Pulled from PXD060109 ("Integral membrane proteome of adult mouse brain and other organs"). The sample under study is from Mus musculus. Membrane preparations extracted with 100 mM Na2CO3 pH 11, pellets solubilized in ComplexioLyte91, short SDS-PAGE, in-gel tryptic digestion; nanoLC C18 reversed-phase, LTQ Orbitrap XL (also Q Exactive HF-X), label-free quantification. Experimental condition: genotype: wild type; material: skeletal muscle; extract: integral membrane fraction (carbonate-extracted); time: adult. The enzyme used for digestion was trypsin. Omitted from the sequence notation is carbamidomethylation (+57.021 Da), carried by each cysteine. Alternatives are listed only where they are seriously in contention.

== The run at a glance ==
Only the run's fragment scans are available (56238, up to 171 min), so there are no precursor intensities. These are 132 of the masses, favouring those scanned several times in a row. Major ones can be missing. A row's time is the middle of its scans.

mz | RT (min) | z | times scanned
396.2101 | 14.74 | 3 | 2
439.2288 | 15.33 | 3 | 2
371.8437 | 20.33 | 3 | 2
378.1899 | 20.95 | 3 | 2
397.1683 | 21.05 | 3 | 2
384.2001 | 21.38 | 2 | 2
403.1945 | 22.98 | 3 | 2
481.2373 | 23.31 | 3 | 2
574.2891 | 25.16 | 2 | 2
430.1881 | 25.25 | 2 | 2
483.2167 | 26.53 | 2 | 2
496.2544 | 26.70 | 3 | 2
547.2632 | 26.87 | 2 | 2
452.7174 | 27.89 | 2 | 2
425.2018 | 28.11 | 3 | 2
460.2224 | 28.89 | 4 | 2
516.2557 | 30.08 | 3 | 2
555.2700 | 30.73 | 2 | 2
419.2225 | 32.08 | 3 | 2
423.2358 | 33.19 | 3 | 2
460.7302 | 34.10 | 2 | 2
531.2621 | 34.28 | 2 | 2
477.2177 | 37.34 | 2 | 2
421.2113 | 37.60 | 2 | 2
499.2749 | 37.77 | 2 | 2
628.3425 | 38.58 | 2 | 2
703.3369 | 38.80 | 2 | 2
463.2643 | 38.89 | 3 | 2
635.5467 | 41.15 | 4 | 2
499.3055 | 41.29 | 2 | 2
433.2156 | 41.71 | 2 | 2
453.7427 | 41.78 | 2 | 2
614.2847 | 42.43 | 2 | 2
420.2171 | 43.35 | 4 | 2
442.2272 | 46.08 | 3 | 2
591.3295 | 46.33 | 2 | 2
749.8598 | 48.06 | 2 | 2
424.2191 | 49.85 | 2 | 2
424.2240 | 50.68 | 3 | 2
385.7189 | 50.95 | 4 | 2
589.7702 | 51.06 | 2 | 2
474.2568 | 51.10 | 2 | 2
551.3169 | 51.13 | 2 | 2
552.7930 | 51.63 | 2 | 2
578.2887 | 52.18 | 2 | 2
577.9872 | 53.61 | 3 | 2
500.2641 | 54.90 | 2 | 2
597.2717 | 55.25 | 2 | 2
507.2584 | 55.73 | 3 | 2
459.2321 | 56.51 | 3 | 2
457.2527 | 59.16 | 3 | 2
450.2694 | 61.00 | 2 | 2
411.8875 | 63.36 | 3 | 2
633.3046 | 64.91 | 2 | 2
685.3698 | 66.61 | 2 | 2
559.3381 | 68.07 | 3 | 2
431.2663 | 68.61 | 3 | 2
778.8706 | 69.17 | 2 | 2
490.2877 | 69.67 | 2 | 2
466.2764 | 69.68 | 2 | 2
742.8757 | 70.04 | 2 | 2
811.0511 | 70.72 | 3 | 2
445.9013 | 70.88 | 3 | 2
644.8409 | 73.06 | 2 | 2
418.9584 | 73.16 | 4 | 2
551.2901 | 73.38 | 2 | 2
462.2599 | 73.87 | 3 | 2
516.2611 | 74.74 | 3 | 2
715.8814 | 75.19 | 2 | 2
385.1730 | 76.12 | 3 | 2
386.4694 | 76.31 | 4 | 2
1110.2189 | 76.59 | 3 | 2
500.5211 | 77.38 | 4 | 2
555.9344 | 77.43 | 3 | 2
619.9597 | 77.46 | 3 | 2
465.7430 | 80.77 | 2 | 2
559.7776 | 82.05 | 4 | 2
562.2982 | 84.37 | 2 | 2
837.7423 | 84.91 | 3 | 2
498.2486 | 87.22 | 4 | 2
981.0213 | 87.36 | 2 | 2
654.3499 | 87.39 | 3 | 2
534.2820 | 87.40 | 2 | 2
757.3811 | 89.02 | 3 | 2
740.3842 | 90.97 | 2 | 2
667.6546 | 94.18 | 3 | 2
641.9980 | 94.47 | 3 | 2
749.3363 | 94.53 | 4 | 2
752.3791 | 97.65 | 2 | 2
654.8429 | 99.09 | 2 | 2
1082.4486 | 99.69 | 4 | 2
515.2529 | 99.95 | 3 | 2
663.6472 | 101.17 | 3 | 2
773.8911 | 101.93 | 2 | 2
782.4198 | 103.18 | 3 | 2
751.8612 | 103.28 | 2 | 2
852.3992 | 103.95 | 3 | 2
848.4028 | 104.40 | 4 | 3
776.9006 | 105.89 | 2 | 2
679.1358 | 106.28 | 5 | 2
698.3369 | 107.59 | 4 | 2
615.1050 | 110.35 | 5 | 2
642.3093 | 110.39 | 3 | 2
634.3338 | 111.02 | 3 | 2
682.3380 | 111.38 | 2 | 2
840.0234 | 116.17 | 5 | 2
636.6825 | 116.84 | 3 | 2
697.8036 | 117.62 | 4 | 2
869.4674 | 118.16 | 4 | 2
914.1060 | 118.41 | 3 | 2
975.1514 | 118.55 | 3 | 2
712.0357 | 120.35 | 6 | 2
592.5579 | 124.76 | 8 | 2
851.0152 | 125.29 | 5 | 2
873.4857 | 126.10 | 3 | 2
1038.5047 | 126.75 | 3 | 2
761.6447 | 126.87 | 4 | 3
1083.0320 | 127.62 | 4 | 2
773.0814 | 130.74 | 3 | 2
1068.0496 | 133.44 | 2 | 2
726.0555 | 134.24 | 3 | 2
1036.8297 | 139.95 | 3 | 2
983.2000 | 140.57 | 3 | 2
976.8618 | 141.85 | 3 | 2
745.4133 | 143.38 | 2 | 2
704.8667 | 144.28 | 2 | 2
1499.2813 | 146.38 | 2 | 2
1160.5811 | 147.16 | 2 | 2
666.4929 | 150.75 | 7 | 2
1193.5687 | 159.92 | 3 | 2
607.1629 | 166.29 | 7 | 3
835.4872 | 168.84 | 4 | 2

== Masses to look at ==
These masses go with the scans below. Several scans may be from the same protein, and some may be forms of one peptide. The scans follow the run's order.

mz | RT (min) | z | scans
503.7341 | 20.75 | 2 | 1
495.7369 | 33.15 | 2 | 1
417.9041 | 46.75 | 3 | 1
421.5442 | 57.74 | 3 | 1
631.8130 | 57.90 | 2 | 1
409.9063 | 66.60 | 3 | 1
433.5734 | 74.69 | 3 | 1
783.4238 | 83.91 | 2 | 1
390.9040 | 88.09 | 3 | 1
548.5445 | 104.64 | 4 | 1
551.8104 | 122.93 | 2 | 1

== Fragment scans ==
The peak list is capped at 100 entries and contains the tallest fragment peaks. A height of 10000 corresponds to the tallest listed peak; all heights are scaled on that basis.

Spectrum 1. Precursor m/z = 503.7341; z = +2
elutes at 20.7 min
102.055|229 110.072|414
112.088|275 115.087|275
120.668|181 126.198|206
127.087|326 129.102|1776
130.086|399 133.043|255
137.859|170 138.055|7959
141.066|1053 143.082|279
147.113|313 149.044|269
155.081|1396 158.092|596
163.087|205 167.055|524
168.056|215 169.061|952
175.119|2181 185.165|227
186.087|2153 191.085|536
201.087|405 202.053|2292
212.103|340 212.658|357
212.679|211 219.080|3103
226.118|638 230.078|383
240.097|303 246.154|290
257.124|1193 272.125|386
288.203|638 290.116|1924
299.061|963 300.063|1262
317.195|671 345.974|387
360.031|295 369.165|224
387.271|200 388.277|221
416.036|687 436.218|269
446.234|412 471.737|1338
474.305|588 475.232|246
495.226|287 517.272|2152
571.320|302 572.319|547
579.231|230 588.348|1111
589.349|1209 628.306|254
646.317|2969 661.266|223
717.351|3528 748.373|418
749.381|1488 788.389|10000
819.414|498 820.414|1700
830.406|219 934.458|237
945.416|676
Best candidate: AM[+15.9949]AAEAEAAR (very strong)
Protein: Stomatin (Stom, P54116)
Fragment annotation: {"175.119": "y1 +R", "246.154": "y2 +A", "317.195": "y3 +A", "446.234": "y4 +E", "517.272": "y5 +A", "646.317": "y6 +E", "717.351": "y7 +A", "788.389": "y8 +A", "219.080": "b2 +AM[+15.9949]", "290.116": "b3 +A", "158.092": "y1-17", "628.306": "y6-18", "155.081": "b2-64", "226.118": "b3-64", "191.085": "a2", "471.737": "parent-64^2", "495.226": "parent-17^2", "115.087": "internal AA-28", "143.082": "internal AA", "201.087": "internal AE", "272.125": "internal AAE", "102.055": "immonium E", "112.088": "immonium R-17"}
Another precursor seems to contribute: ANACNSVIR/2 at m/z 502.75, with b2 186.087, b3 257.124, y2 288.203, y3 387.271, y4 474.305, y5 588.348, y6 748.373, y7 819.414

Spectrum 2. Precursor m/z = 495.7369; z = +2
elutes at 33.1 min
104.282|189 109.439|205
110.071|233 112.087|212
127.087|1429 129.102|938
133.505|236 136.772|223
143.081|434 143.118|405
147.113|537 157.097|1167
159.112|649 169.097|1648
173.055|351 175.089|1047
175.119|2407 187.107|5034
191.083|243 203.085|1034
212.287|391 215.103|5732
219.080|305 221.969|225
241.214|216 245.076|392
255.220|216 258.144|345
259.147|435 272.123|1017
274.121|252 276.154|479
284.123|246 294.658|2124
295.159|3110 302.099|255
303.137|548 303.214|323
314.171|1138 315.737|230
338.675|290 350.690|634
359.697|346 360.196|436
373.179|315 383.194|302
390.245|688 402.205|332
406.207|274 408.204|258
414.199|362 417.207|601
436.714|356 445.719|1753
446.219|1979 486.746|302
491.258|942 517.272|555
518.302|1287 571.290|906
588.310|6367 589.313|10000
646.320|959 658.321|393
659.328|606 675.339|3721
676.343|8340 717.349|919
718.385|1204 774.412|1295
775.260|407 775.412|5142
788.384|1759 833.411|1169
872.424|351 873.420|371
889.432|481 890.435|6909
Relative to scan 1, the neutral mass is about 15.99 Da lighter. The peaks in common include scan 1's y1, y5, y6, y7 and y8. Moved by the same mass: that scan's b2 to 203.085, b3 to 274.121.
Best candidate: AMAAEAEAAR (strong)
Protein: Stomatin (Stom, P54116)
Fragment annotation: {"175.119": "y1 +R", "517.272": "y5", "646.320": "y6 +E", "717.349": "y7 +A", "788.384": "y8 +A", "203.085": "b2 +AM", "274.121": "b3 +A", "175.089": "a2", "112.087": "immonium R-17"}
Another precursor seems to contribute: VDVSPTSQR/2 at m/z 494.76, with b2 215.103, b3 314.171, y4 491.258, y5 588.310, y6 675.339, y7 774.412, y8 889.432

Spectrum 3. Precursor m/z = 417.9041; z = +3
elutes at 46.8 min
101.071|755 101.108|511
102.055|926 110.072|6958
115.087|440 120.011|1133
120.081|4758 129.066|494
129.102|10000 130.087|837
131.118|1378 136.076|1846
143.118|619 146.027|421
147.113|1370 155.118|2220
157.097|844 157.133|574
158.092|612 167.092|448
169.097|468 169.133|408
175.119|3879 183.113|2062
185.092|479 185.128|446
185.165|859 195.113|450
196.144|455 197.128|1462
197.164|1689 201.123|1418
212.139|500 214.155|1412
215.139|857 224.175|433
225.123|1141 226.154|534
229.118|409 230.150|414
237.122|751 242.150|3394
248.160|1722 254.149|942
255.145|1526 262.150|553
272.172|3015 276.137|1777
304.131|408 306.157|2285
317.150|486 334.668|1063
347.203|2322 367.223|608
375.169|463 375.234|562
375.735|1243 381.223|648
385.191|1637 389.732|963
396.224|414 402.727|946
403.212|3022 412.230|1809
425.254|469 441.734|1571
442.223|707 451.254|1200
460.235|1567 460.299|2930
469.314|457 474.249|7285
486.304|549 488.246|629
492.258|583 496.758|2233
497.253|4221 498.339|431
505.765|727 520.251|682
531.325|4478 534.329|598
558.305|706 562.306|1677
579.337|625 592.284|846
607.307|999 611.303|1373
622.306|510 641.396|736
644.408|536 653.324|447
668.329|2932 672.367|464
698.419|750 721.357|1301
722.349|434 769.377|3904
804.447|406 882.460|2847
Best candidate: KLQLTGHAMPR (very strong)
Protein: Stromal interaction molecule 1 (Stim1, P70302)
Fragment annotation: {"175.119": "y1 +R", "272.172": "y2 +P", "403.212": "y3 +M", "474.249": "y4 +A", "611.303": "y5 +H", "306.157": "y5^2", "668.329": "y6 +G", "334.668": "y6^2", "769.377": "y7 +T", "385.191": "y7^2", "882.460": "y8 +L", "441.734": "y8^2", "505.765": "y9^2 +Q", "562.306": "y10^2 +L", "641.396": "b6", "389.732": "b7^2 +H", "425.254": "b8^2 +A", "158.092": "y1-17", "255.145": "y2-17", "229.118": "y4-17^2", "496.758": "y9-18^2", "497.253": "y9-17^2", "224.175": "b2-18", "381.223": "b7-17^2", "101.108": "a1", "412.230": "parent-17^3", "197.128": "internal LT-18", "214.155": "internal LQ-28", "215.139": "internal LT", "242.150": "internal LQ", "101.071": "immonium Q", "110.072": "immonium H"}

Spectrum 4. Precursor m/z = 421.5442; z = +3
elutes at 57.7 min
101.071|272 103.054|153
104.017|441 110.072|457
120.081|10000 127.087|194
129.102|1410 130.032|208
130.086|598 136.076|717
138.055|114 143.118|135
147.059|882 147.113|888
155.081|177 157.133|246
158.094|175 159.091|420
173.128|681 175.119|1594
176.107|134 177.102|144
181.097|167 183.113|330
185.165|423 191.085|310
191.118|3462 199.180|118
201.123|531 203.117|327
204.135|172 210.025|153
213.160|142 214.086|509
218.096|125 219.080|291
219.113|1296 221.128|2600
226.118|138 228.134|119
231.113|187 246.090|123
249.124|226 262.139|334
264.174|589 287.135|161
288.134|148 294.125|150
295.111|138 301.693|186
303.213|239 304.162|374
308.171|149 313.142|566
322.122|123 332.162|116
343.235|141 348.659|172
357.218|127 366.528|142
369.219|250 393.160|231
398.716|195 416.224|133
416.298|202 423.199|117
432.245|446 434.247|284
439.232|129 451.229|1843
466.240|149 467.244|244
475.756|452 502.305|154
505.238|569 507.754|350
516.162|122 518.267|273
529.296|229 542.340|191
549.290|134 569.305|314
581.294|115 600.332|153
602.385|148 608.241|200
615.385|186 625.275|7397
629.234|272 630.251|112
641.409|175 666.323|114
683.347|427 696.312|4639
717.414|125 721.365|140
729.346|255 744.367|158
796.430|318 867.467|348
Best candidate: TFM[+15.9949]ALNHGLDK (very strong)
Protein: Stromal interaction molecule 1 (Stim1, P70302)
Fragment annotation: {"147.113": "y1 +K", "262.139": "y2 +D", "432.245": "y4 +GL", "569.305": "y5 +H", "683.347": "y6 +N", "796.430": "y7 +L", "398.716": "y7^2", "867.467": "y8 +A", "507.754": "y9^2 +M[+15.9949]", "581.294": "y10^2 +F", "249.124": "b2 +TF", "129.102": "y1-18", "130.086": "y1-17", "666.323": "y6-17", "475.756": "y9-64^2", "549.290": "y10-64^2", "231.113": "b2-18", "332.162": "b3-64", "221.128": "a2", "308.171": "internal HGL", "423.199": "internal HGLD", "110.072": "immonium H", "120.081": "immonium F"}

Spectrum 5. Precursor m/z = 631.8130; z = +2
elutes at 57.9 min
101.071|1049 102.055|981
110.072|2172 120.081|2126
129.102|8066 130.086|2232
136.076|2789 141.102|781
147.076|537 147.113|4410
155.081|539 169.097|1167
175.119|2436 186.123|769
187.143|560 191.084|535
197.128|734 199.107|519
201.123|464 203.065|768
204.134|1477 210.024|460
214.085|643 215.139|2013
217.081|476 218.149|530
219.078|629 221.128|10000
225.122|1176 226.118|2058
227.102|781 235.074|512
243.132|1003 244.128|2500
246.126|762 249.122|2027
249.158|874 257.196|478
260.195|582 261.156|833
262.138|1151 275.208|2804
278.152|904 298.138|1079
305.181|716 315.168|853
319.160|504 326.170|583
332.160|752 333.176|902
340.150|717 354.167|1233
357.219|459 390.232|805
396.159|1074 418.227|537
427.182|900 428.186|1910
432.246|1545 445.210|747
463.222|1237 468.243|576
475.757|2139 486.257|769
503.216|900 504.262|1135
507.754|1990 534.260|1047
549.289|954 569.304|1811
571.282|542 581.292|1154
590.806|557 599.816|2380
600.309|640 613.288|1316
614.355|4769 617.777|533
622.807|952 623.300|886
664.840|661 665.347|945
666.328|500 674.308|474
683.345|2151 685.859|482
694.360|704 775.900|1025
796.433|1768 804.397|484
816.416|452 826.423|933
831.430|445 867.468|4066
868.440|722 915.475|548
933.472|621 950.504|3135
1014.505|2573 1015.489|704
The same neutral mass as scan 4, at another charge and at about the same time. Recurring here: that scan's y2, y4, y5, y6, y7, y8, y9^2 and y10^2.
Best candidate: TFM[+15.9949]ALNHGLDK (very strong)
Protein: Stromal interaction molecule 1 (Stim1, P70302)
Fragment annotation: {"147.113": "y1 +K", "262.138": "y2 +D", "432.246": "y4 +GL", "569.304": "y5 +H", "683.345": "y6 +N", "796.433": "y7 +L", "867.468": "y8 +A", "1014.505": "y9 +M[+15.9949]", "507.754": "y9^2", "581.292": "y10^2 +F", "249.122": "b2 +TF", "396.159": "b3 +M[+15.9949]", "129.102": "y1-18", "130.086": "y1-17", "244.128": "y2-18", "666.328": "y6-17", "333.176": "y6-18^2", "950.504": "y9-64", "475.757": "y9-64^2", "549.289": "y10-64^2", "332.160": "b3-64", "221.128": "a2", "599.816": "parent-64^2", "622.807": "parent-18^2", "623.300": "parent-17^2", "110.072": "immonium H", "120.081": "immonium F"}

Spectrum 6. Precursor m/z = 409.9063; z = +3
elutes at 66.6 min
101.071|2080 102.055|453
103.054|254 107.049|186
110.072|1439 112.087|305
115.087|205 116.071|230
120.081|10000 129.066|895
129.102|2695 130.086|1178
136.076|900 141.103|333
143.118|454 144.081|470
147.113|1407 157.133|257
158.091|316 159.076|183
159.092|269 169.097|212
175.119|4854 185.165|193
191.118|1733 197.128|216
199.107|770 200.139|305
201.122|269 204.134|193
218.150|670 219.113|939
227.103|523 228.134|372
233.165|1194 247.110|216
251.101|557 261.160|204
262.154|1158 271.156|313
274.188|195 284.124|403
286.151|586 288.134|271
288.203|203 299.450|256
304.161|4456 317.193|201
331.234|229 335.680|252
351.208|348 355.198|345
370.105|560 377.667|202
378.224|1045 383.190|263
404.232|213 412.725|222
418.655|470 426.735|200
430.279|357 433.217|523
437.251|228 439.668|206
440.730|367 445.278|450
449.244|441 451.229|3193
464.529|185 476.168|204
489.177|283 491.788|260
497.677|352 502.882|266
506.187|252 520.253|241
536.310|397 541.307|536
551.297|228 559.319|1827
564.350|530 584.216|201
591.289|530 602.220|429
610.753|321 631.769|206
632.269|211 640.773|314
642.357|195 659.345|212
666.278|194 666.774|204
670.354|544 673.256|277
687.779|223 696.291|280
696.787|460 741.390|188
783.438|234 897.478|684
Best candidate: K[+27.9949]LRDEINLAK (moderate); or [+27.9949]-KLRDEINLAK (very weak)
Localization is not certain.
Protein: Stromal interaction molecule 1 (Stim1, P70302)
Fragment annotation, taking the likeliest candidate: {"147.113": "y1 +K", "218.150": "y2 +A", "331.234": "y3 +L", "445.278": "y4 +N", "536.310": "y9^2", "541.307": "b4", "271.156": "b4^2", "670.354": "b5 +E", "335.680": "b5^2", "783.438": "b6 +I", "897.478": "b7 +N", "449.244": "b7^2", "130.086": "y1-17", "200.139": "y2-18", "201.122": "y2-17", "262.154": "b4-18^2", "440.730": "b7-17^2", "129.102": "a1", "642.357": "a5", "404.232": "parent-17^3", "102.055": "immonium E", "112.087": "immonium R-17"}

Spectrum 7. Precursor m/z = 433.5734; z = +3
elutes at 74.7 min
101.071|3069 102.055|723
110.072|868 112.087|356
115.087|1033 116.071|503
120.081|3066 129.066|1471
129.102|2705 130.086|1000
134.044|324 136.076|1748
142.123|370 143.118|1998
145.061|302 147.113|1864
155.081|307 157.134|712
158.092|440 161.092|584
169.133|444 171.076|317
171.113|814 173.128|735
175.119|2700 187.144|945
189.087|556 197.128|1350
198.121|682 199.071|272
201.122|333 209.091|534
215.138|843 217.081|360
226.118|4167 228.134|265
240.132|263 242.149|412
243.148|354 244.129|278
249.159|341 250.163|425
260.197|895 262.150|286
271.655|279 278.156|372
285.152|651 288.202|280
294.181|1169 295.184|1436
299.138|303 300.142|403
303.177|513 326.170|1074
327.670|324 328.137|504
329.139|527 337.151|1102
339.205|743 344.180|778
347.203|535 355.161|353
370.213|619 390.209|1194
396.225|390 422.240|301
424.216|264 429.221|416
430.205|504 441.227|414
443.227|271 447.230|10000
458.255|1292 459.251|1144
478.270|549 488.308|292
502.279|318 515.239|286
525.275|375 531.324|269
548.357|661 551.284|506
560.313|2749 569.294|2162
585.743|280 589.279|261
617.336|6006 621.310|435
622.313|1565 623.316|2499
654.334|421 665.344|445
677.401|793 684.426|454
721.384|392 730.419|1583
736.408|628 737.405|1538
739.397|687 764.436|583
Best candidate: LTEPQLGLGSQR (very strong)
Protein: Stromal interaction molecule 1 (Stim1, P70302)
Fragment annotation: {"175.119": "y1 +R", "303.177": "y2 +Q", "390.209": "y3 +S", "447.230": "y4 +G", "560.313": "y5 +L", "617.336": "y6 +G", "730.419": "y7 +L", "478.270": "y9^2 +PQ", "215.138": "b2 +LT", "344.180": "b3 +E", "569.294": "b5 +PQ", "739.397": "b7 +LG", "158.092": "y1-17", "429.221": "y4-18", "430.205": "y4-17", "271.655": "y5-18^2", "197.128": "b2-18", "326.170": "b3-18", "551.284": "b5-18", "665.344": "b6-17", "721.384": "b7-18", "187.144": "a2", "228.134": "internal GLG", "337.151": "internal EPQ-18", "339.205": "internal PQL", "355.161": "internal EPQ", "396.225": "internal PQLG", "101.071": "immonium Q", "102.055": "immonium E", "112.087": "immonium R-17"}

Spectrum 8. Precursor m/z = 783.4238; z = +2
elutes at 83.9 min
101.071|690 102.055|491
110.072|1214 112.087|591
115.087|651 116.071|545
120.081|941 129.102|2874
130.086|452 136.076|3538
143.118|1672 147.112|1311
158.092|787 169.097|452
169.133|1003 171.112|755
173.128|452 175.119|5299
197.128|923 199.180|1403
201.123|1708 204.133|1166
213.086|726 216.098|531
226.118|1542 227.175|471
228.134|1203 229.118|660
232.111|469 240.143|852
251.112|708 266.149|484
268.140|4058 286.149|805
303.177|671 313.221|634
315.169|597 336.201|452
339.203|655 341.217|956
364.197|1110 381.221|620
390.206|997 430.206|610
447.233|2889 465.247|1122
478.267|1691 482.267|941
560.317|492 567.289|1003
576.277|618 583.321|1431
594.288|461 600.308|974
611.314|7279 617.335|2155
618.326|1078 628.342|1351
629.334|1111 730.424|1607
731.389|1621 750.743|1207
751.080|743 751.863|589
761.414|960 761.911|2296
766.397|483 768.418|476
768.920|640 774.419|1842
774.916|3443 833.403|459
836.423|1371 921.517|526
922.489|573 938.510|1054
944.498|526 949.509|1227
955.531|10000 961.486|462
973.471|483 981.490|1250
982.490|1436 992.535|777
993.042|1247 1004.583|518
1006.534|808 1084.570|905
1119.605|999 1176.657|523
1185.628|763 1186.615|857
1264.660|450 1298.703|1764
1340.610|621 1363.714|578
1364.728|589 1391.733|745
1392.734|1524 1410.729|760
Against scan 7, the neutral mass is about 267.13 Da heavier. Recurring here: that scan's y1, y2, y3, y4, y5, y6, y7 and y9^2. Moved by the same mass: that scan's b2 to 482.267 (b4 here), b3 to 611.314 (b5 here), b5 to 836.423 (b7 here), b7 to 1006.534 (b9 here).
Best candidate: [-17.0265]-QRLTEPQLGLGSQR (very strong)
Protein: Stromal interaction molecule 1 (Stim1, P70302)
Fragment annotation: {"175.119": "y1 +R", "303.177": "y2 +Q", "390.206": "y3 +S", "447.233": "y4 +G", "560.317": "y5 +L", "617.335": "y6 +G", "730.424": "y7 +L", "955.531": "y9 +PQ", "478.267": "y9^2", "1084.570": "y10 +E", "1185.628": "y11 +T", "1298.703": "y12 +L", "268.140": "b2 +[-17.0265]-QR", "381.221": "b3 +L", "482.267": "b4 +T", "611.314": "b5 +E", "836.423": "b7 +PQ", "949.509": "b8 +L", "1006.534": "b9 +G", "1119.605": "b10 +L", "1176.657": "b11 +G", "1391.733": "b13 +SQ", "158.092": "y1-17", "286.149": "y2-17", "430.206": "y4-17", "600.308": "y6-17", "938.510": "y9-17", "251.112": "b2-17", "364.197": "b3-17", "465.247": "b4-17", "594.288": "b5-17", "240.143": "a2", "583.321": "a5", "921.517": "a8", "774.419": "parent-18^2", "774.916": "parent-17^2", "143.118": "internal LG-28", "171.112": "internal LG", "216.098": "internal SQ", "226.118": "internal PQ", "228.134": "internal GLG", "339.203": "internal PQL", "341.217": "internal LGLG", "101.071": "immonium Q", "102.055": "immonium E", "112.087": "immonium R-17"}

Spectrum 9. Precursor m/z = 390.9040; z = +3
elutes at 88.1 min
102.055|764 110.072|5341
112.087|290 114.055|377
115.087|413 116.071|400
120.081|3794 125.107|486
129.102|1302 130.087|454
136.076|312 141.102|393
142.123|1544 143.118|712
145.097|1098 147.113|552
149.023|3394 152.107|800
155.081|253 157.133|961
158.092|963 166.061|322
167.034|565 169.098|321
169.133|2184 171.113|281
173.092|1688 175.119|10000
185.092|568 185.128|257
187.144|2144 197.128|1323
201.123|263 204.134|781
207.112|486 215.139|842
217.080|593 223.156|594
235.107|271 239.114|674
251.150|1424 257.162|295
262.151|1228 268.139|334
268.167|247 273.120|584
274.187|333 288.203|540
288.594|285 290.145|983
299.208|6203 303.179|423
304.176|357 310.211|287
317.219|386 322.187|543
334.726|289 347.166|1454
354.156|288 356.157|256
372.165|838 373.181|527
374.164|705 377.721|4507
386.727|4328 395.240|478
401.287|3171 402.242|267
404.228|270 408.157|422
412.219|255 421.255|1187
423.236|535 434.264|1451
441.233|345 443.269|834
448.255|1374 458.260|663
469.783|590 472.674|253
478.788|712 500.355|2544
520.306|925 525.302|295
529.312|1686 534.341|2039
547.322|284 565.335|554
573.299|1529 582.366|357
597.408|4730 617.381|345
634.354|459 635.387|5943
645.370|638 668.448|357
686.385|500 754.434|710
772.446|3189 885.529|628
Best candidate: LTALHTLFVR (very strong)
Protein: Eosinophil peroxidase (Epx, P49290)
Fragment annotation: {"175.119": "y1 +R", "274.187": "y2 +V", "421.255": "y3 +F", "534.341": "y4 +L", "635.387": "y5 +T", "772.446": "y6 +H", "386.727": "y6^2", "885.529": "y7 +L", "443.269": "y7^2", "478.788": "y8^2 +A", "529.312": "y9^2 +T", "215.139": "b2 +LT", "158.092": "y1-17", "257.162": "y2-17", "404.228": "y3-17", "617.381": "y5-18", "754.434": "y6-18", "377.721": "y6-18^2", "434.264": "y7-18^2", "469.783": "y8-18^2", "520.306": "y9-18^2", "197.128": "b2-18", "268.167": "b3-18", "187.144": "a2", "145.097": "internal TA-28", "155.081": "internal TA-18", "157.133": "internal AL-28", "173.092": "internal TA", "185.128": "internal AL", "223.156": "internal LH-28", "239.114": "internal HT", "251.150": "internal LH", "322.187": "internal ALH", "423.236": "internal TALH", "110.072": "immonium H", "112.087": "immonium R-17", "120.081": "immonium F"}

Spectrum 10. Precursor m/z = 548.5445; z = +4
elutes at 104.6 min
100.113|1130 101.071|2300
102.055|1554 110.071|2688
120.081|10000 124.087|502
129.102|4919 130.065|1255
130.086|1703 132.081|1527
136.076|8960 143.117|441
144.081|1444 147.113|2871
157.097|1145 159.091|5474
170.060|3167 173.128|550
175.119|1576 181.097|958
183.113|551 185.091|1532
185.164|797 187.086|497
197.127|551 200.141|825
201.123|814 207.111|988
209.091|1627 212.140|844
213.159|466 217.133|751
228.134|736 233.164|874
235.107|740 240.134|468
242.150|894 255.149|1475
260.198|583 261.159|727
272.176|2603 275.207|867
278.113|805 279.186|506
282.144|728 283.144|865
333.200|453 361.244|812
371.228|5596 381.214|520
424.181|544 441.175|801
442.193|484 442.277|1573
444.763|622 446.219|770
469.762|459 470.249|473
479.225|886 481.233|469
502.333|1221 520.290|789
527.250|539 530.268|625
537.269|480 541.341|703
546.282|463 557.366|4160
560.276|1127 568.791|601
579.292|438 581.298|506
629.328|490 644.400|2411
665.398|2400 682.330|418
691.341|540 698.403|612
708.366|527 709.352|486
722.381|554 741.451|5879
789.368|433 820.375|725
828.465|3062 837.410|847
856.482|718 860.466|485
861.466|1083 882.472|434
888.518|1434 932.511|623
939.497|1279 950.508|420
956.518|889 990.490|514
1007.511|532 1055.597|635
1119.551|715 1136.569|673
Best candidate: WLQLTHEVEVQYYNIKK (very strong)
Protein: Stromal interaction molecule 1 (Stim1, P70302)
Fragment annotation: {"147.113": "y1 +K", "275.207": "y2 +K", "502.333": "y4 +NI", "665.398": "y5 +Y", "333.200": "y5^2", "828.465": "y6 +Y", "956.518": "y7 +Q", "1055.597": "y8 +V", "882.472": "y14^2", "1136.569": "b9", "568.791": "b9^2", "129.102": "y1-18", "130.086": "y1-17", "939.497": "y7-17", "470.249": "y7-17^2", "381.214": "b6-18^2", "446.219": "b7-17^2", "990.490": "b8-17", "1119.551": "b9-17", "560.276": "b9-17^2", "272.176": "a2", "441.175": "internal YYN", "101.071": "immonium Q", "102.055": "immonium E", "110.071": "immonium H", "136.076": "immonium Y", "159.091": "immonium W"}

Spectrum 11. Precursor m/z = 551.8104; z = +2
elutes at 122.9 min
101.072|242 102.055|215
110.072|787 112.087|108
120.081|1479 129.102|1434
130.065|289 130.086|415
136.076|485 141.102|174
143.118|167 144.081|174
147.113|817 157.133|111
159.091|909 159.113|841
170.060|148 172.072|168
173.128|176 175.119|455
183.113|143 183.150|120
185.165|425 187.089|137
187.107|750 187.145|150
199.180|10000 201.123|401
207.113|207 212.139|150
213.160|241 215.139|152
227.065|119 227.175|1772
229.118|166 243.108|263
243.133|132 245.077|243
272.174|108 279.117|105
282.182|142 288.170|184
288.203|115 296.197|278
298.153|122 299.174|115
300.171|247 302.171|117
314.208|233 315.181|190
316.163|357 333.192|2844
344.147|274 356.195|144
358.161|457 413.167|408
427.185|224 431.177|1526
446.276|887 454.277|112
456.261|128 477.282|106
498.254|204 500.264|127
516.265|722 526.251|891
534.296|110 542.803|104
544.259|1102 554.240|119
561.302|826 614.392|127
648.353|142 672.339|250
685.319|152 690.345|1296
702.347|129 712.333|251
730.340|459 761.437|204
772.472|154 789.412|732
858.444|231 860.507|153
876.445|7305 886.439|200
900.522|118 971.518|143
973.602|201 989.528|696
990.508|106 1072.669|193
Best candidate: LISVEDLWK (very strong)
Protein: Stromal interaction molecule 1 (Stim1, P70302)
Fragment annotation: {"147.113": "y1 +K", "333.192": "y2 +W", "446.276": "y3 +L", "561.302": "y4 +D", "690.345": "y5 +E", "789.412": "y6 +V", "876.445": "y7 +S", "989.528": "y8 +I", "227.175": "b2 +LI", "314.208": "b3 +S", "129.102": "y1-18", "130.086": "y1-17", "315.181": "y2-18", "316.163": "y2-17", "672.339": "y5-18", "971.518": "y8-18", "296.197": "b3-18", "199.180": "a2", "542.803": "parent-18^2", "159.113": "internal SV-28", "173.128": "internal IS-28", "183.113": "internal IS-18", "187.107": "internal SV", "201.123": "internal IS", "227.065": "internal ED-18", "229.118": "internal VE", "245.077": "internal ED", "272.174": "internal LW-28", "300.171": "internal LW", "344.147": "internal VED", "358.161": "internal EDL", "431.177": "internal SVED", "102.055": "immonium E", "159.091": "immonium W"}

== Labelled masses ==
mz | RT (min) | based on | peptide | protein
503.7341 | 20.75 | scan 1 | AM[+15.9949]AAEAEAAR | Stom
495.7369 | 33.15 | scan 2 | AMAAEAEAAR | Stom
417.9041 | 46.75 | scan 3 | KLQLTGHAMPR | Stim1
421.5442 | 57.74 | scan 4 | TFM[+15.9949]ALNHGLDK | Stim1
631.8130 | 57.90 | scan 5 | TFM[+15.9949]ALNHGLDK | Stim1
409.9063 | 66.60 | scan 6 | K[+27.9949]LRDEINLAK (site uncertain) | Stim1
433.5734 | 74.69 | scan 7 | LTEPQLGLGSQR | Stim1
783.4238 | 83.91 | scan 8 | [-17.0265]-QRLTEPQLGLGSQR | Stim1
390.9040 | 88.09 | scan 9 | LTALHTLFVR | Epx
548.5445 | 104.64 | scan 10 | WLQLTHEVEVQYYNIKK | Stim1
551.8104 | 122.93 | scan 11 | LISVEDLWK | Stim1

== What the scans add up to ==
- Scans 3, 4, 5, 6, 7, 8, 10 and 11: 7 peptides of Stromal interaction molecule 1 (Stim1, P70302). These scans cover residues 114-122, 156-166, 285-294, 350-366, 501-514 and 582-592 of its 685 residues.